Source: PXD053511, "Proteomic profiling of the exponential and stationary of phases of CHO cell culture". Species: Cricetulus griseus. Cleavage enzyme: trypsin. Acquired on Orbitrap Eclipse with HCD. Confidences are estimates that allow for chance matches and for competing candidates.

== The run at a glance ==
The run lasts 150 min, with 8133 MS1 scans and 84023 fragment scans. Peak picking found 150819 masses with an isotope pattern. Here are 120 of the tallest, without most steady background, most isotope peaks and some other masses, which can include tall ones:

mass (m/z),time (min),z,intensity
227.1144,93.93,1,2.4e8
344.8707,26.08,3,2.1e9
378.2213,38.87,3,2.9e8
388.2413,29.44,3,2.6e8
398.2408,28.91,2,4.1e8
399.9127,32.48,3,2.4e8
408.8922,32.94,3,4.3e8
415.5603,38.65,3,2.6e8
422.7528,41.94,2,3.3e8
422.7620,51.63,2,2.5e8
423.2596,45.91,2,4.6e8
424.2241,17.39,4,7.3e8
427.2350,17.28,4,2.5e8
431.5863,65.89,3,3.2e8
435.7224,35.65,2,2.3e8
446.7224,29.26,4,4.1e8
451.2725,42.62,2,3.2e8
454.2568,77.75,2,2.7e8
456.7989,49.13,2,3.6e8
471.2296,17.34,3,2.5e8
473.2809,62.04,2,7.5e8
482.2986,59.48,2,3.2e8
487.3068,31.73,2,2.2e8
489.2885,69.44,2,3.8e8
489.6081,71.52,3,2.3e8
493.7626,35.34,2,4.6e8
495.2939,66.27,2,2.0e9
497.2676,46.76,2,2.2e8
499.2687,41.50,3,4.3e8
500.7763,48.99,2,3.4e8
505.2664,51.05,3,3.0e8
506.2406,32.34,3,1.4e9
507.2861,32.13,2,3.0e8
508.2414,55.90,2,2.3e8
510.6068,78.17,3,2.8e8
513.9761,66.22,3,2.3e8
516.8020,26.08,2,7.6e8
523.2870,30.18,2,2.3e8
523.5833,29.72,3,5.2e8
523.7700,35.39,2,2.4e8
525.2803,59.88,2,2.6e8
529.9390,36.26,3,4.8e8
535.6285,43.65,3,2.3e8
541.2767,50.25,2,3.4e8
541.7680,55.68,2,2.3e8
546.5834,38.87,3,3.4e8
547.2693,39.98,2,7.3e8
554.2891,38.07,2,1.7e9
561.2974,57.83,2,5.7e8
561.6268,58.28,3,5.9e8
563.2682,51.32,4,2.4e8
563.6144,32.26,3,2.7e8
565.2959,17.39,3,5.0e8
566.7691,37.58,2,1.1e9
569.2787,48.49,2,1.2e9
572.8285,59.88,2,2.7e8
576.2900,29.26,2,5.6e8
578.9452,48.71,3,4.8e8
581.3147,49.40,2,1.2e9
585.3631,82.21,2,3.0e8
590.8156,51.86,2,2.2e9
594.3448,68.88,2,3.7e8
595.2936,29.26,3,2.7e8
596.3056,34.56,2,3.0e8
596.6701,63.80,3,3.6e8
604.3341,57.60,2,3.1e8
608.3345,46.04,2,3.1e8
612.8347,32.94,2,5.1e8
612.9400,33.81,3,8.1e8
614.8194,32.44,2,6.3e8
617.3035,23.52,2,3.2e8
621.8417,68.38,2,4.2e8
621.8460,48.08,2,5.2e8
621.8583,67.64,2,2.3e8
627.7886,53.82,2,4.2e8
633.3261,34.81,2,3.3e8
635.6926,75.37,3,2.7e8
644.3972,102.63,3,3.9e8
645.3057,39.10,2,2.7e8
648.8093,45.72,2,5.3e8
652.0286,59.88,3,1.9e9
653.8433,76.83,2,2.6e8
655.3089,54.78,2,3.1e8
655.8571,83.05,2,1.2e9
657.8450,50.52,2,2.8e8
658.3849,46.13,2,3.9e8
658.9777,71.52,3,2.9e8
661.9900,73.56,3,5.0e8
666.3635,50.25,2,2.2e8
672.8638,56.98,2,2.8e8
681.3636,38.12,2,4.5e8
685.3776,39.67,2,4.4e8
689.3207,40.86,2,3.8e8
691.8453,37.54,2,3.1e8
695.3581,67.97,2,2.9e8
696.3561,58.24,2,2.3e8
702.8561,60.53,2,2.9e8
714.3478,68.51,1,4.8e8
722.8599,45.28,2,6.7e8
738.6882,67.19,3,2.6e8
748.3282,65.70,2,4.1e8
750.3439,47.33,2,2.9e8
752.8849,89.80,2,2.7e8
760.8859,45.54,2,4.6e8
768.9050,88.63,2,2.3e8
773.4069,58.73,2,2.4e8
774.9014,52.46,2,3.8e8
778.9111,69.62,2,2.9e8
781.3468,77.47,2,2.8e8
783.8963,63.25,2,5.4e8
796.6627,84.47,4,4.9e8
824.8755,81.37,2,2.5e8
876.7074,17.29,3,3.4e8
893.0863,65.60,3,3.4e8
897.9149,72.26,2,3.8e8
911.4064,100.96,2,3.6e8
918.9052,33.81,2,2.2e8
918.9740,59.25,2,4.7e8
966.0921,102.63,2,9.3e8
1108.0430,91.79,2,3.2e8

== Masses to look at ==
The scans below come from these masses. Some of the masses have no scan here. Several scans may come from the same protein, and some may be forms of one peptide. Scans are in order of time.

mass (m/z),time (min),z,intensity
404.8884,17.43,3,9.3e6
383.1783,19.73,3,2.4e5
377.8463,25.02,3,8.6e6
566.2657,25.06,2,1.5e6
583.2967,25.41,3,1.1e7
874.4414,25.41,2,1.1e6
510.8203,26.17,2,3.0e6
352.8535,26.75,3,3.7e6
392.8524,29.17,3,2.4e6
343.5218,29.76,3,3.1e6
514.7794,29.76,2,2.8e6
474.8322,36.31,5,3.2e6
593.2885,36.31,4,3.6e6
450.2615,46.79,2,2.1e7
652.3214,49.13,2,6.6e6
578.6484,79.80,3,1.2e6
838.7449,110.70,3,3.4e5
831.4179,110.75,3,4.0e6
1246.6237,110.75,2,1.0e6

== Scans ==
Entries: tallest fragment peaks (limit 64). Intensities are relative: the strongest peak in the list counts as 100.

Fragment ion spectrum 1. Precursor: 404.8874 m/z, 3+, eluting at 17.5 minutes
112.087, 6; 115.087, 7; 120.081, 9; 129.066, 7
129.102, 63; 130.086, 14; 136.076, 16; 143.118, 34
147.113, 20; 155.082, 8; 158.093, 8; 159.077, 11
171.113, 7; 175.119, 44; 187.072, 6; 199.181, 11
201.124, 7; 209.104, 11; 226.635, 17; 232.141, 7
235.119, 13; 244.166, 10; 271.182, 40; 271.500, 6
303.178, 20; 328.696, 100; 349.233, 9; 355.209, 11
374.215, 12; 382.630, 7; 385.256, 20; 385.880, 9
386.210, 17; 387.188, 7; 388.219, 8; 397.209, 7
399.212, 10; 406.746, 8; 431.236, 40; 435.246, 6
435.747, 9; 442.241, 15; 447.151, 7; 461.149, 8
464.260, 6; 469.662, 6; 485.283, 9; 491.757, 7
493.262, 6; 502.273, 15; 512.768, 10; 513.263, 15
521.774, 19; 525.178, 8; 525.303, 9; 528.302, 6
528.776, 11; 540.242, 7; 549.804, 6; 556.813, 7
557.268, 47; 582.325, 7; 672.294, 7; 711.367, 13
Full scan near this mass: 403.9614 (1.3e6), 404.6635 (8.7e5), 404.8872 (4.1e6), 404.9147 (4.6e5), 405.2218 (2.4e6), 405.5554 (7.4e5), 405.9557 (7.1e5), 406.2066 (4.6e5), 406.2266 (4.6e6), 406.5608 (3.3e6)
Interpreted peaks:
  175.119 y1 +R
  385.256 y3 +PL
  271.182 y4^2+ +R
  328.696 y5^2+ +D
  386.210 y6^2+ +D
  528.776 y9^2+ +GLD
  442.241 b4
  557.268 b5 +D
  672.294 b6 +D
  158.093 y1-17
  540.242 b5-17
  399.212 precursor-17^3+
  112.087 Imm-R-17
Putative peptide: RGLDDDRPLR, 0.99
Source protein: Eukaryotic translation initiation factor 3 subunit A (Eif3a, A0A8C2LEX6)

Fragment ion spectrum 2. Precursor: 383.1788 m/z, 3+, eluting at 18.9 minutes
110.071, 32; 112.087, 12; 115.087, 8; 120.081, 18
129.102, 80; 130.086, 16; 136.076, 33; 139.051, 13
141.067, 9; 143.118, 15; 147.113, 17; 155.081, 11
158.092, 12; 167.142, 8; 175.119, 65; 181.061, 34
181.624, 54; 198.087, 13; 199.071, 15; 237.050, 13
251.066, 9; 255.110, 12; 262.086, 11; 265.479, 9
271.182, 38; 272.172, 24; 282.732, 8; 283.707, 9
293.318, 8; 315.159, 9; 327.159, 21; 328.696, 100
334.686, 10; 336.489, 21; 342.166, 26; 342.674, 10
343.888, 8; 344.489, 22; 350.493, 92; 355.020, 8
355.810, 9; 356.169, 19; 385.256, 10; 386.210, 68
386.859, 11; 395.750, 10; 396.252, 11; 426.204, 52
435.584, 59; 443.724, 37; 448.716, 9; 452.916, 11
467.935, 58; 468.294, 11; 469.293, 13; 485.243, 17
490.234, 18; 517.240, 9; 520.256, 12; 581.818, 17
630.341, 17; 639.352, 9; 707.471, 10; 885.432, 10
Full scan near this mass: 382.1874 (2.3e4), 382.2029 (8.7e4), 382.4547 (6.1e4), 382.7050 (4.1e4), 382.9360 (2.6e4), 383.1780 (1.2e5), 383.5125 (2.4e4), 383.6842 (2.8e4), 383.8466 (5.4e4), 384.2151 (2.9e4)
Interpreted peaks:
  175.119 y1 +R
  272.172 y2 +P
  385.256 y3 +I
  271.182 y4^2+ +R
  328.696 y5^2+ +D
  386.210 y6^2+ +D
  443.724 y7^2+ +D
  517.240 y8^2+ +M(ox)
  262.086 b2 +NM(ox)
  158.092 y1-17
  639.352 y5-17
  485.243 y8-64^2+
  198.087 b2-64
  112.087 Imm-R-17
Putative peptide: NM(ox)DDDRIPR, 0.99
Source protein: Eukaryotic translation initiation factor 3 subunit A (Eif3a, A0A8C2LEX6)

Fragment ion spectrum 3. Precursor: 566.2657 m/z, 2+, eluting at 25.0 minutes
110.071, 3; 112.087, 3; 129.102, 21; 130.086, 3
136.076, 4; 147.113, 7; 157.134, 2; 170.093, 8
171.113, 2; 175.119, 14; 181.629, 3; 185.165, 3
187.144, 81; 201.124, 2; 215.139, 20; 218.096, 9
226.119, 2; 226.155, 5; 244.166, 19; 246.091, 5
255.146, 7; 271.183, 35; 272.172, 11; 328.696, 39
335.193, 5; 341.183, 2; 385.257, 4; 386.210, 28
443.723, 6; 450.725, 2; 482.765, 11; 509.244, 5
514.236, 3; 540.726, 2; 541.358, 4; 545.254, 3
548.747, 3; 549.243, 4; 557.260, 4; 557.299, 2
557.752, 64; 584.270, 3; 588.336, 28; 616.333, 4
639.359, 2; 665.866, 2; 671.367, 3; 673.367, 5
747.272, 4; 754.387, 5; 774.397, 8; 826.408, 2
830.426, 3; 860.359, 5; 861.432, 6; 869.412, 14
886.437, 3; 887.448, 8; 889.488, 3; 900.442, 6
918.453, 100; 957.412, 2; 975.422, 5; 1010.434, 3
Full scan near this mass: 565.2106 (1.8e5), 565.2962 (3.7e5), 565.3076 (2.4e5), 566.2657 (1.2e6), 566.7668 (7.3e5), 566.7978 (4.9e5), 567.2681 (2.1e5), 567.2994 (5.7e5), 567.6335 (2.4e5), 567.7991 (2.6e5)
Compared with scan 2, this peptide measures about 16.00 Da lighter. Recurring here: scan 2's y1, y2, y3, y4^2+, y5^2+, y6^2+ and y7^2+. Moved by the same mass, divided by the ion's charge: that scan's b2 to 246.091, y8^2+ to 509.244.
Interpreted peaks:
  175.119 y1 +R
  272.172 y2 +P
  385.257 y3 +I
  541.358 y4 +R
  271.183 y4^2+
  328.696 y5^2+ +D
  386.210 y6^2+ +D
  886.437 y7 +D
  443.723 y7^2+
  509.244 y8^2+ +M
  246.091 b2 +NM
  747.272 b6
  860.359 b7 +I
  957.412 b8 +P
  255.146 y2-17
  639.359 y5-17
  754.387 y6-17
  869.412 y7-17
  218.096 a2
  557.260 precursor-18^2+
  557.752 precursor-17^2+
  112.087 Imm-R-17
Putative peptide: NMDDDRIPR, 0.99
Source protein: Eukaryotic translation initiation factor 3 subunit A (Eif3a, A0A8C2LEX6)
Probable co-eluting peptide: TIGSGEPGVSTK (2+), giving y1 147.113, b2 215.139, y3 335.193, b6 545.254, y6 588.336, y8 774.397, y9 861.432, y10 918.453

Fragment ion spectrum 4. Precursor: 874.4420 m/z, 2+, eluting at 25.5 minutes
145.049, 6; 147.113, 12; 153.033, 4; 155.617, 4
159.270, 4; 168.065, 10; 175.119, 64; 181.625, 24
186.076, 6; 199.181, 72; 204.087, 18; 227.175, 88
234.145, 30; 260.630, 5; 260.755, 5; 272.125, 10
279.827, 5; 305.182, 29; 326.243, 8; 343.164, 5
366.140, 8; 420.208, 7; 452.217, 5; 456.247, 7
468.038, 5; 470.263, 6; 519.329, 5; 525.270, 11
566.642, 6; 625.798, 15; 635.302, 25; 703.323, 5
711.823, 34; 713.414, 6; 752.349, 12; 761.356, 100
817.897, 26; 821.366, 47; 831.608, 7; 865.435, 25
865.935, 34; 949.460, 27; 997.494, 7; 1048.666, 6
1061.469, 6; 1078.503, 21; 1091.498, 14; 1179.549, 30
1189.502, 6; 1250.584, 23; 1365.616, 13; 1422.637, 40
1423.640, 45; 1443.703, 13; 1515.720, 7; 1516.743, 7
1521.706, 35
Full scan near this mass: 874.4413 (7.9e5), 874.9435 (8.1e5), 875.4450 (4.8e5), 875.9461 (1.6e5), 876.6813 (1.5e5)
Interpreted peaks:
  147.113 y1 +K
  234.145 y2 +S
  305.182 y3 +A
  420.208 y4 +D
  635.302 y6 +SQ
  821.366 y8 +GE
  949.460 y9 +K
  1078.503 y10 +E
  1179.549 y11 +T
  1250.584 y12 +A
  625.798 y12^2+
  1365.616 y13 +D
  1422.637 y14 +G
  711.823 y14^2+
  1521.706 y15 +V
  761.356 y15^2+
  817.897 y16^2+ +I
  227.175 b2 +II
  326.243 b3 +V
  1443.703 b14
  1061.469 y10-17
  752.349 y15-18^2+
  199.181 a2
  865.435 precursor-18^2+
  272.125 internal VGD
  343.164 internal VGDA
  865.935 precursor-18^2+ 13C
  1423.640 y14 13C
Putative peptide: IIVGDATEKGESQDASK, 0.99
Source protein: Splicing factor 45 (Rbm17, G3GR69)

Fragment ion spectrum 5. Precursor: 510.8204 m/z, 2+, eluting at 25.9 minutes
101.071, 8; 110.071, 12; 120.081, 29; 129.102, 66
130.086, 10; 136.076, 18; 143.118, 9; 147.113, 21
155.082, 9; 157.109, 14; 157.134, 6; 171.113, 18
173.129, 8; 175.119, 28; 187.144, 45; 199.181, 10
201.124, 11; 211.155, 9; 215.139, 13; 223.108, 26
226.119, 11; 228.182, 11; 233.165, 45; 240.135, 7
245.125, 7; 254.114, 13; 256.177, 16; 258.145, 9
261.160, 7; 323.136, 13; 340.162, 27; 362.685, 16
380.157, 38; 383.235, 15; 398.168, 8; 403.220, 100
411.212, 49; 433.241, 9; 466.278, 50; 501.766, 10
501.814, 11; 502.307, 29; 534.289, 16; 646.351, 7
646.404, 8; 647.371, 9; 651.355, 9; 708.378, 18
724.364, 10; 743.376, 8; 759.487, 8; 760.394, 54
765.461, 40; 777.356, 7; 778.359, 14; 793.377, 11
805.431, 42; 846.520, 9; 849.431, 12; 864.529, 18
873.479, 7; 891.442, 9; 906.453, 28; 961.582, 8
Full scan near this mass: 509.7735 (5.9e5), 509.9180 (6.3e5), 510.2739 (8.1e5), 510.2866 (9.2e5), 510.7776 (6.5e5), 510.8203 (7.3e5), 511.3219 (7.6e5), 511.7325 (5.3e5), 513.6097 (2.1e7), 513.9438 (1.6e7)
Interpreted peaks:
  175.119 y1 +R
  765.461 y7
  383.235 y7^2+
  864.529 y8 +V
  256.177 b2 +RV
  646.404 b6
  759.487 b7 +L
  846.520 b8 +S
  157.109 y1-18
  245.125 y2-17
  228.182 a2
  501.814 precursor-18^2+
  502.307 precursor-17^2+
Putative peptide: RVPPPVLSR, 0.99
Source protein: Eukaryotic translation initiation factor 3 subunit A (Eif3a, A0A8C2LEX6)

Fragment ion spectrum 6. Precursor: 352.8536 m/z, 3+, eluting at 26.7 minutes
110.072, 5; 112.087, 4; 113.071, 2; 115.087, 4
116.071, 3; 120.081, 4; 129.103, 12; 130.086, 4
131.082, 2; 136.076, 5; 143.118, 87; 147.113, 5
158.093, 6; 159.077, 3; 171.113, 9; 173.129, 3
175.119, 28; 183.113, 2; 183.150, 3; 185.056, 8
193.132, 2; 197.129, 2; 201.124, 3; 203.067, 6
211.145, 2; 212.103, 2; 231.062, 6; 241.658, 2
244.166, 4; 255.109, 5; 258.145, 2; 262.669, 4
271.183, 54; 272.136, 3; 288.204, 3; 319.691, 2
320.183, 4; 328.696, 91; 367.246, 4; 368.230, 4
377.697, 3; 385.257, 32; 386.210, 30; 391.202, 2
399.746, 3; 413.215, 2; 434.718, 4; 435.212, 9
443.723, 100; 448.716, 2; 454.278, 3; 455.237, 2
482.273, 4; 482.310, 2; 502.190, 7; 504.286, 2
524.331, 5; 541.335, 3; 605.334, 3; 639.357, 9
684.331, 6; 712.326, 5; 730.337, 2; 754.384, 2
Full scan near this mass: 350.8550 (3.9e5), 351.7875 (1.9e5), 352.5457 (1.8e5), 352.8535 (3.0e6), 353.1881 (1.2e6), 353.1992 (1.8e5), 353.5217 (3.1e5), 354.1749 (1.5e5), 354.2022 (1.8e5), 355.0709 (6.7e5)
Relative to scan 1, this peptide measures about 156.10 Da lighter. The peaks in common include that scan's y1, y3, y4^2+, y5^2+ and y6^2+.
Interpreted peaks:
  175.119 y1 +R
  288.204 y2 +L
  385.257 y3 +P
  193.132 y3^2+
  271.183 y4^2+ +R
  328.696 y5^2+ +D
  386.210 y6^2+ +D
  443.723 y7^2+ +D
  171.113 b2 +GL
  158.093 y1-17
  367.246 y3-18
  368.230 y3-17
  524.331 y4-17
  262.669 y4-17^2+
  639.357 y5-17
  319.691 y5-18^2+
  320.183 y5-17^2+
  754.384 y6-17
  377.697 y6-17^2+
  434.718 y7-18^2+
  435.212 y7-17^2+
  143.118 a2
  258.145 a3
  183.150 internal PL-28
  203.067 internal DD-28
  211.145 internal PL
  231.062 internal DD
  272.136 internal DR
  482.273 internal DRPL
  502.190 internal DDDR
  112.087 Imm-R-17
Putative peptide: GLDDDRPLR, 0.99
Source protein: Eukaryotic translation initiation factor 3 subunit A (Eif3a, A0A8C2LEX6)

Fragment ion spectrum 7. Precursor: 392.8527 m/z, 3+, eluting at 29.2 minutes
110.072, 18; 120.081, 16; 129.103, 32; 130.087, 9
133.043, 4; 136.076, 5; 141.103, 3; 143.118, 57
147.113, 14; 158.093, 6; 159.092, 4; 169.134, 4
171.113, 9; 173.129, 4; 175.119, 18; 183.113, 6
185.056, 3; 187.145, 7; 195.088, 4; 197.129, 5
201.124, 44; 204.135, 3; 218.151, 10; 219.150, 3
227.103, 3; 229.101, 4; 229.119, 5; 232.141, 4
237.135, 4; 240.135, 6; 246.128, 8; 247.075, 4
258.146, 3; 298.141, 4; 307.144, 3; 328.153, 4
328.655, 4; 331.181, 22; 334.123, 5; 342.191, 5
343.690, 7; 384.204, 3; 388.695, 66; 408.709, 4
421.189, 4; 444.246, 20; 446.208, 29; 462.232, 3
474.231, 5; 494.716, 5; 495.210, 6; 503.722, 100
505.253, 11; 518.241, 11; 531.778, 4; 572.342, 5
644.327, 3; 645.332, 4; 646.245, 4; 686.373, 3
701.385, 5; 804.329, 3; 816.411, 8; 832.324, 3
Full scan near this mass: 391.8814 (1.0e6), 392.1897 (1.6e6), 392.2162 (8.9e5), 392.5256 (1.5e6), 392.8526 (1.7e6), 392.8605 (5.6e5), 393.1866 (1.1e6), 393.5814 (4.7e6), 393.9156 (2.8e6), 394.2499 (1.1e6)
Interpreted peaks:
  175.119 y1 +R
  505.253 y4 +GSW
  331.181 y5^2+ +R
  388.695 y6^2+ +D
  446.208 y7^2+ +D
  503.722 y8^2+ +D
  171.113 b2 +GL
  158.093 y1-17
  644.327 y5-17
  494.716 y8-18^2+
  495.210 y8-17^2+
  143.118 a2
  258.146 a3
  201.124 internal LD-28
  229.119 internal LD
  159.092 Imm-W
Putative peptide: GLDDDRGSWR, 0.80 or IGDDDRGSWR, 0.15
Different peptides fit this precursor.
Source protein: Eukaryotic translation initiation factor 3 subunit A (Eif3a, A0A8C2LEX6), if the peptide is right

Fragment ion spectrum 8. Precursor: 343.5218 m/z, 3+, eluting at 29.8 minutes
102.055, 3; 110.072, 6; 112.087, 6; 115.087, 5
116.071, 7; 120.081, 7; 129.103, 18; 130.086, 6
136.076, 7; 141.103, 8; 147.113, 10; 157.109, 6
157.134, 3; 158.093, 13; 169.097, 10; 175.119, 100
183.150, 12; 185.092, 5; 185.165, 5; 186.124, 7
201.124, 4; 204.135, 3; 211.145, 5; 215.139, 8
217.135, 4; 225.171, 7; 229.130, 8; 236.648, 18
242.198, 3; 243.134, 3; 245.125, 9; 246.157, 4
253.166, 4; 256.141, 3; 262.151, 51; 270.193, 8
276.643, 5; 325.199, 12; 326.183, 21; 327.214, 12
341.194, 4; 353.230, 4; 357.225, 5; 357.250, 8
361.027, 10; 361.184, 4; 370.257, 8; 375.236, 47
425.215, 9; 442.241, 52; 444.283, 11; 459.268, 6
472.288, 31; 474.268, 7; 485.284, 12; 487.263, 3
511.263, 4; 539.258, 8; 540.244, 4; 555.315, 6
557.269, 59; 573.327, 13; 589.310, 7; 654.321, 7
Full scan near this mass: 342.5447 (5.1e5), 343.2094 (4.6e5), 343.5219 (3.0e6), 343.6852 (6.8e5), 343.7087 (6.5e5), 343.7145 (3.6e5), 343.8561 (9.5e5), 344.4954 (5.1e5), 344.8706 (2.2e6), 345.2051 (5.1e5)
Interpreted peaks:
  175.119 y1 +R
  262.151 y2 +S
  375.236 y3 +L
  472.288 y4 +P
  236.648 y4^2+
  270.193 b2 +RL
  327.214 b3 +G
  442.241 b4 +D
  557.269 b5 +D
  654.321 b6 +P
  157.109 y1-18
  158.093 y1-17
  245.125 y2-17
  357.225 y3-18
  253.166 b2-17
  425.215 b4-17
  539.258 b5-18
  540.244 b5-17
  242.198 a2
  183.150 internal PL-28
  201.124 internal LS
  211.145 internal PL
  112.087 Imm-R-17
Putative peptide: RLGDDPLSR, 0.99
Source protein: Eukaryotic translation initiation factor 3 subunit A (Eif3a, A0A8C2LEX6)

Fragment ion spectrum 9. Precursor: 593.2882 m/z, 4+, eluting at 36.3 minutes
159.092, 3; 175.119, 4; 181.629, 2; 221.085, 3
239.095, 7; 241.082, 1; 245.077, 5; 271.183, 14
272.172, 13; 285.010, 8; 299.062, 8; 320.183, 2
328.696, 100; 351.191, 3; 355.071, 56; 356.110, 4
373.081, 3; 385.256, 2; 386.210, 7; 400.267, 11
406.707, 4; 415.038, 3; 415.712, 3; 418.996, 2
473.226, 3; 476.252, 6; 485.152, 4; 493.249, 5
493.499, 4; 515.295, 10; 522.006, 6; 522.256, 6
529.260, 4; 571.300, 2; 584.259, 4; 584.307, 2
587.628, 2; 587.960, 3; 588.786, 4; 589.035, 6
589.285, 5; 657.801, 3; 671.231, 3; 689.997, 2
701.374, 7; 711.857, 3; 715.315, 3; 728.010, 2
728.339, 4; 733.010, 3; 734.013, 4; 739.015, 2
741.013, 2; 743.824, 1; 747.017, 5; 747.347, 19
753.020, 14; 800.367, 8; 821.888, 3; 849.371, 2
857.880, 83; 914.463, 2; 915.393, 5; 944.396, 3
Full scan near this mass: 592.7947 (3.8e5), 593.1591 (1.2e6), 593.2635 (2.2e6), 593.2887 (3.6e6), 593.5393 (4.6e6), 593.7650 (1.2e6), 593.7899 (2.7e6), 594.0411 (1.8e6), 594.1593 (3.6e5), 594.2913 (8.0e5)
Interpreted peaks:
  175.119 y1 +R
  272.172 y2 +P
  385.256 y3 +I
  271.183 y4^2+ +R
  328.696 y5^2+ +D
  386.210 y6^2+ +D
  476.252 y12^3+
  571.300 y14^3+ +RE
  522.006 y17^4+ +DEE
  734.013 y18^3+ +D
  753.020 y19^3+ +G
  944.396 b8
  800.367 b14^2+
  857.880 b15^2+ +D
  915.393 b16^2+ +D
  320.183 y5-17^2+
  849.371 b15-17^2+
  588.786 precursor-18^4+
  589.035 precursor-17^4+
  245.077 internal DE
  522.256 y17^4+ 13C
  589.285 precursor-17^4+ 13C
Putative peptide: LGDDEERESSLRPDDDRIPR, 0.99
Source protein: Eukaryotic translation initiation factor 3 subunit A (Eif3a, A0A8C2LEX6)

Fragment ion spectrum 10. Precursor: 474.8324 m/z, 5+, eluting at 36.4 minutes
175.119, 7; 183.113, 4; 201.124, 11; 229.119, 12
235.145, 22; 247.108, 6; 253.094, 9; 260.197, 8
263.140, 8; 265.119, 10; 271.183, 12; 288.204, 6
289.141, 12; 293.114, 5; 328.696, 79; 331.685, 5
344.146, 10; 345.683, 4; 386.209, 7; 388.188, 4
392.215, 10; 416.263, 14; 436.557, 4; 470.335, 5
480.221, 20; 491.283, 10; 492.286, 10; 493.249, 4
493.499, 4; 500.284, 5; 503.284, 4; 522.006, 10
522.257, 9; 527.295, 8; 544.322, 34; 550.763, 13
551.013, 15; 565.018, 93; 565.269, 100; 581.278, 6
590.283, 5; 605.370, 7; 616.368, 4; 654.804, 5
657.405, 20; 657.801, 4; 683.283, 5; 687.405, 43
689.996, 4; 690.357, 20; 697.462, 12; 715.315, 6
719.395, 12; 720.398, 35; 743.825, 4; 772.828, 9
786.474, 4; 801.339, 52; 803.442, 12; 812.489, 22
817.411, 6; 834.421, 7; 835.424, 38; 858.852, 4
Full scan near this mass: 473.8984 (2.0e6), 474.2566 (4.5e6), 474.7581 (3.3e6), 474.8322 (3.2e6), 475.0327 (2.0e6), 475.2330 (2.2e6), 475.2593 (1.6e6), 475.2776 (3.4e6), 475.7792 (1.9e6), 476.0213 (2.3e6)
Same neutral mass as scan 9, at another charge and at about the same time. The peaks in common include that scan's y1, y4^2+, y5^2+ and y6^2+.
Interpreted peaks:
  175.119 y1 +R
  271.183 y4^2+ +RIP
  328.696 y5^2+ +D
  386.209 y6^2+ +D
Putative peptide: LGDDEERESSLRPDDDRIPR, 0.60
Source protein: Eukaryotic translation initiation factor 3 subunit A (Eif3a, A0A8C2LEX6), if the peptide is right
Probable co-eluting peptide: HDLNPLIK (2+), giving b2 253.094, y2 260.197, y4 470.335, b4 480.221, b6 690.357, y6 697.462, b7 803.442, y7 812.489

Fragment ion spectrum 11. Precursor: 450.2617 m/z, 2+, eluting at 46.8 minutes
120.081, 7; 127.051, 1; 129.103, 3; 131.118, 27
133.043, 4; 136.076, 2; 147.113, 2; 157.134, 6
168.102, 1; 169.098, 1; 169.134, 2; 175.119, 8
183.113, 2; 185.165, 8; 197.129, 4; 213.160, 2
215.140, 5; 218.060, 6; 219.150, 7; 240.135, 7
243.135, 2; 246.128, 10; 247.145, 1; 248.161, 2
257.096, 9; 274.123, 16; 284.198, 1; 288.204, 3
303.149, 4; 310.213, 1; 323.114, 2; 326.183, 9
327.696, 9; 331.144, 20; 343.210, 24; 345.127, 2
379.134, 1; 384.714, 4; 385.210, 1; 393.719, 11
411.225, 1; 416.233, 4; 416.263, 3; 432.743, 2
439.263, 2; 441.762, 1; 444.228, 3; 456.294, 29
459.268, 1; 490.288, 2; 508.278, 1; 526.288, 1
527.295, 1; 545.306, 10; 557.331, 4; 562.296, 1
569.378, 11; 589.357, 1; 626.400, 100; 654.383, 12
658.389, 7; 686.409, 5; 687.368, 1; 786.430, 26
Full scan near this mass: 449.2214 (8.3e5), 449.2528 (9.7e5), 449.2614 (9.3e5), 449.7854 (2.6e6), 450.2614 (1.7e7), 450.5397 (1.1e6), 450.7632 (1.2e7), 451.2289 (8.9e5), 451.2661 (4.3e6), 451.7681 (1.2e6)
Interpreted peaks:
  175.119 y1 +R
  343.210 y3 +PA
  456.294 y4 +L
  569.378 y5 +I
  626.400 y6 +G
  786.430 y7 +C(cam)
  393.719 y7^2+
  274.123 b2 +LC(cam)
  331.144 b3 +G
  444.228 b4 +I
  326.183 y3-17
  439.263 y4-17
  385.210 y7-17^2+
  246.128 a2
  303.149 a3
  416.233 a4
  169.098 internal PA
  218.060 internal C(cam)G
  284.198 internal GIL
  133.043 Imm-C(cam)
Putative peptide: LC(cam)GILPAR, 0.99
Source protein: Nucleoplasmin-3 (Npm3, A0A8C2M291)
Probable co-eluting peptide: VLPVIETK (2+), giving y1 147.113, b2 213.160, y2 248.161, b3 310.213, y4 490.288, y5 589.357, y6 686.409

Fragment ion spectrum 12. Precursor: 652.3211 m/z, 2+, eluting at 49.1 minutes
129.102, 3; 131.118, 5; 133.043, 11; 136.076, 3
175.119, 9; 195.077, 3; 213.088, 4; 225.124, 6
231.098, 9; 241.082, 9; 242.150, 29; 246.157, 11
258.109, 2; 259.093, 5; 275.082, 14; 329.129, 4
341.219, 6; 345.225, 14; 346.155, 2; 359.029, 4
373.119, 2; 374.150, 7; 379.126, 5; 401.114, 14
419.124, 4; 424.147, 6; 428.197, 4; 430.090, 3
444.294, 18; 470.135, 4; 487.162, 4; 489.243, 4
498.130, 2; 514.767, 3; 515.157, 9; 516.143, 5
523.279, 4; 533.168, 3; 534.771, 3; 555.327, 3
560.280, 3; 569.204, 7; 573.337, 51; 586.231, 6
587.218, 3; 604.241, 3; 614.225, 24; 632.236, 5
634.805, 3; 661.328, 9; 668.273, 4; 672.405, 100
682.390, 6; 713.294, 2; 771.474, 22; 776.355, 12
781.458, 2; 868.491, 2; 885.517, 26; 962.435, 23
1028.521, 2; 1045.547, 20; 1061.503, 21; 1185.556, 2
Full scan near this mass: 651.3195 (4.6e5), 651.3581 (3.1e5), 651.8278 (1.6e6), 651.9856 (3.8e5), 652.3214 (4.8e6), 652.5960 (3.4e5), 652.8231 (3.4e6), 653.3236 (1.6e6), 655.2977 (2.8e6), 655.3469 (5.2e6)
Interpreted peaks:
  175.119 y1 +R
  246.157 y2 +A
  345.225 y3 +V
  444.294 y4 +V
  573.337 y5 +E
  672.405 y6 +V
  771.474 y7 +V
  885.517 y8 +N
  1045.547 y9 +C(cam)
  523.279 y9^2+
  259.093 b2 +EE
  419.124 b3 +C(cam)
  533.168 b4 +N
  632.236 b5 +V
  555.327 y5-18
  868.491 y8-17
  1028.521 y9-17
  514.767 y9-17^2+
  241.082 b2-18
  401.114 b3-18
  515.157 b4-18
  516.143 b4-17
  614.225 b5-18
  713.294 b6-18
  231.098 a2
  604.241 a5
  275.082 internal C(cam)N
  374.150 internal C(cam)NV
  133.043 Imm-C(cam)
Putative peptide: EEC(cam)NVVEVVAR, 0.99
Source protein: Nucleoplasmin-3 (Npm3, A0A8C2M291)
Probable co-eluting peptide: LQVWDTAGQER (2+), giving b2 242.150, b3 341.219, y4 489.243, y5 560.280, y6 661.328, y7 776.355, y8 962.435, y9 1061.503

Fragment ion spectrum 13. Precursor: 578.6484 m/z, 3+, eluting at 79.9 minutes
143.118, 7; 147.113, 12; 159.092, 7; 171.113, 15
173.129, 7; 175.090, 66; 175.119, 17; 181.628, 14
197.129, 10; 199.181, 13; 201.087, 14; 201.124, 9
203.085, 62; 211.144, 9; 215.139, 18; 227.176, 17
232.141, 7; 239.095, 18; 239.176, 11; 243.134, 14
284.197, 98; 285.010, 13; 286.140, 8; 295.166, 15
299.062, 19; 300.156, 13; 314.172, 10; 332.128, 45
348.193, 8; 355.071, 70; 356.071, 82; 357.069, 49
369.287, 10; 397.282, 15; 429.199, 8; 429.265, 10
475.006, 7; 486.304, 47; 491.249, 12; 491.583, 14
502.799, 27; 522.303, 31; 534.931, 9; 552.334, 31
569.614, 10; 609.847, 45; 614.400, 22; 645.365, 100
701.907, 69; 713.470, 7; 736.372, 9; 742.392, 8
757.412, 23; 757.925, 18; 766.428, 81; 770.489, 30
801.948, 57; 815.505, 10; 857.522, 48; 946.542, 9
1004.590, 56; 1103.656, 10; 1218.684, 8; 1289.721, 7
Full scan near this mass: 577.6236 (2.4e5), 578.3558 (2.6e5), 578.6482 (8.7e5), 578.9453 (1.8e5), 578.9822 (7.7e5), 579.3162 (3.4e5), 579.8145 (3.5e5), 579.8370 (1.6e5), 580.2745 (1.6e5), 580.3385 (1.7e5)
Interpreted peaks:
  175.119 y1 +R
  486.304 y4 +PLT
  614.400 y5 +K
  713.470 y6 +V
  770.489 y7 +G
  857.522 y8 +S
  429.265 y8^2+
  1004.590 y9 +F
  502.799 y9^2+
  1103.656 y10 +V
  552.334 y10^2+
  1218.684 y11 +D
  609.847 y11^2+
  1289.721 y12 +A
  645.365 y12^2+
  701.907 y13^2+ +L
  766.428 y14^2+ +E
  801.948 y15^2+ +A
  203.085 b2 +MA
  332.128 b3 +E
  175.090 a2
  197.129 internal LT-18
  201.087 internal AE
  211.144 internal PL
  215.139 internal LT
  243.134 internal EL
  286.140 internal ADV
  300.156 internal LAD
  314.172 internal AEL
  429.199 internal ELAD
Putative peptide: MAELADVFSGVKPLTR, 0.99
Source protein: WASH complex subunit 5 (Washc5, A0A9J7K1W0)

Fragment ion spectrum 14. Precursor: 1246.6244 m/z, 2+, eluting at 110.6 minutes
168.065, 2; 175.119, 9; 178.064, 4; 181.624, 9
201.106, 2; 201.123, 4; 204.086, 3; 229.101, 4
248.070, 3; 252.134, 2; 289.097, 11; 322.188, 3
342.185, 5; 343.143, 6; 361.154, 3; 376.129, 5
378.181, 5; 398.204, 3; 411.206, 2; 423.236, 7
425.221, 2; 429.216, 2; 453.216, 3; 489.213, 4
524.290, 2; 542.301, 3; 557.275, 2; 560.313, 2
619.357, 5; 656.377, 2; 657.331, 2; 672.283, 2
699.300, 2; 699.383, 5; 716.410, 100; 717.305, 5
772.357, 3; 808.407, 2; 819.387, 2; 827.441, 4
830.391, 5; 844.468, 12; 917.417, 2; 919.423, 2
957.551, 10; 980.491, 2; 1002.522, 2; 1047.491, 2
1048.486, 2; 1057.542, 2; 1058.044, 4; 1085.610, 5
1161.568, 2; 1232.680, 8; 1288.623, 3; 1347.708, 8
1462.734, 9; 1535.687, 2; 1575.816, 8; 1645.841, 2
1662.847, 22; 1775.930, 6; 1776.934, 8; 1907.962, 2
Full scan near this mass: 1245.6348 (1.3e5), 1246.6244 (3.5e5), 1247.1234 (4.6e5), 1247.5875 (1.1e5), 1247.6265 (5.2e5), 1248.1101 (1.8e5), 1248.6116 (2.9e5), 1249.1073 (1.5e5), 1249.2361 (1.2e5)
Interpreted peaks:
  175.119 y1 +R
  322.188 y2 +F
  423.236 y3 +T
  619.357 y5 +PV
  716.410 y6 +P
  844.468 y7 +Q
  957.551 y8 +L
  1085.610 y9 +Q
  1232.680 y10 +F
  1347.708 y11 +D
  1462.734 y12 +D
  1575.816 y13 +L
  1662.847 y14 +S
  1775.930 y15 +L
  1002.522 y17^2+ +PM
  201.123 b2 +LS
  361.154 b3 +C(cam)
  489.213 b4 +Q
  717.305 b6 +PM
  830.391 b7 +L
  917.417 b8 +S
  1535.687 b13
  699.383 y6-17
  827.441 y7-17
  1057.542 y18-18^2+
  343.143 b3-18
  699.300 b6-18
  201.106 internal PM-28
  229.101 internal PM
  248.070 internal SC(cam)
  289.097 internal C(cam)Q
  342.185 internal PML
  376.129 internal SC(cam)Q
  429.216 internal PMLS
  542.301 internal PMLSL
  657.331 internal PMLSLD
  1058.044 y18-18^2+ 13C
  1776.934 y15 13C
Putative peptide: LSC(cam)QPMLSLDDFQLQPPVTFR, 0.99
Source protein: Nucleoplasmin-3 (Npm3, A0A8C2M291)

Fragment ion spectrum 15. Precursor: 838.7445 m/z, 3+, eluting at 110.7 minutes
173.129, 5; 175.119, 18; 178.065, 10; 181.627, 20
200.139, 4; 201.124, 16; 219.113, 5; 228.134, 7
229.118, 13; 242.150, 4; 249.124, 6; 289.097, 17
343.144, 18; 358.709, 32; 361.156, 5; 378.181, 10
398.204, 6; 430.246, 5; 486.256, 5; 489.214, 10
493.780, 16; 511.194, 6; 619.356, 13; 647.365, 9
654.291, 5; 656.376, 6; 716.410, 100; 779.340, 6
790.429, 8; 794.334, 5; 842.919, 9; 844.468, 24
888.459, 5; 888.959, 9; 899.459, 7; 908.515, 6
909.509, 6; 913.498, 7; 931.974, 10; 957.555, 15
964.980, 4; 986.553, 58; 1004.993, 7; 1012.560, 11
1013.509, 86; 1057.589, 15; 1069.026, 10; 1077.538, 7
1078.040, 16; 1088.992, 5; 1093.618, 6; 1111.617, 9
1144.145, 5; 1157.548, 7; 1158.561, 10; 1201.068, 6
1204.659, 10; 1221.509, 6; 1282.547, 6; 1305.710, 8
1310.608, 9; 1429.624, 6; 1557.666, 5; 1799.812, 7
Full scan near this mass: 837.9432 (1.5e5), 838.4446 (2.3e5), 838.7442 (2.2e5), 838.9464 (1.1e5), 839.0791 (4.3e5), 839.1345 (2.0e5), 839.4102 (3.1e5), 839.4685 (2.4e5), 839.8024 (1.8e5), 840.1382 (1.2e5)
Relative to scan 14, the neutral mass is about 21.98 Da heavier. The peaks in common include that scan's b2, b3, b4, y1, y5, y6, y7 and y8. Moved by the same mass, divided by the ion's charge: scan 14's b13 to 1557.666, y17^2+ to 1013.509.
Interpreted peaks:
  175.119 y1 +R
  619.356 y5
  716.410 y6 +P
  358.709 y6^2+
  844.468 y7 +Q
  957.555 y8 +L
  842.919 y14^2+
  899.459 y15^2+ +L
  964.980 y16^2+ +M
  1013.509 y17^2+ +P
  1077.538 y18^2+ +Q
  1157.548 y19^2+ +C(cam)
  1201.068 y20^2+ +S
  201.124 b2 +LS
  361.156 b3 +C(cam)
  489.214 b4 +Q
  1282.547 b11
  1429.624 b12 +F
  1557.666 b13 +Q
  1004.993 y17-17^2+
  1069.026 y18-17^2+
  343.144 b3-18
  173.129 a2
  242.150 internal QL
  249.124 internal TF
  289.097 internal C(cam)Q
  1078.040 y18^2+ 13C
Putative peptide: LSC(cam)QPMLSLDDFQLQPPVTFR, carrying a sodium ion in place of a proton (+21.982 Da) at an undetermined site, 0.90
Source protein: Nucleoplasmin-3 (Npm3, A0A8C2M291)

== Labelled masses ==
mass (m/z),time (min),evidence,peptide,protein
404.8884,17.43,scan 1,RGLDDDRPLR,Eif3a
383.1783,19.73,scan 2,NM(ox)DDDRIPR,Eif3a
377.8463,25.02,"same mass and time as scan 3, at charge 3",NMDDDRIPR,Eif3a
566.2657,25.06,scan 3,NMDDDRIPR,Eif3a
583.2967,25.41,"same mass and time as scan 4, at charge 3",IIVGDATEKGESQDASK,Rbm17
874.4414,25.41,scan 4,IIVGDATEKGESQDASK,Rbm17
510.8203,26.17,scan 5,RVPPPVLSR,Eif3a
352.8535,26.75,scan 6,GLDDDRPLR,Eif3a
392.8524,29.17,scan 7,GLDDDRGSWR (uncertain),"Eif3a, if the peptide is right"
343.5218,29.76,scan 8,RLGDDPLSR,Eif3a
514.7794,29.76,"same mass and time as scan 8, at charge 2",RLGDDPLSR,Eif3a
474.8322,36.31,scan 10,LGDDEERESSLRPDDDRIPR (uncertain),"Eif3a, if the peptide is right"
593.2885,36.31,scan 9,LGDDEERESSLRPDDDRIPR,Eif3a
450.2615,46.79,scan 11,LC(cam)GILPAR,Npm3
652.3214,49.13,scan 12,EEC(cam)NVVEVVAR,Npm3
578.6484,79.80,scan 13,MAELADVFSGVKPLTR,Washc5
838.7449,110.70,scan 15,"LSC(cam)QPMLSLDDFQLQPPVTFR, carrying a sodium ion in place of a proton (+21.982 Da) at an undetermined site",Npm3
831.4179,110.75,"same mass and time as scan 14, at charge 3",LSC(cam)QPMLSLDDFQLQPPVTFR,Npm3
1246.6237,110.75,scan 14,LSC(cam)QPMLSLDDFQLQPPVTFR,Npm3

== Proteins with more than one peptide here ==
- Scans 1, 2, 3, 5, 6, 8 and 9: 6 peptides of Eukaryotic translation initiation factor 3 subunit A (Eif3a, A0A8C2LEX6). These scans cover residues 877-885, 940-959, 1020-1029, 1132-1140 and 1312-1320 of its 1361 residues. Scans 7 and 10 may belong here too.
- Scans 11, 12, 14 and 15: 3 peptides of Nucleoplasmin-3 (Npm3, A0A8C2M291). These scans cover residues 77-87, 103-123 and 162-169 of its 175 residues.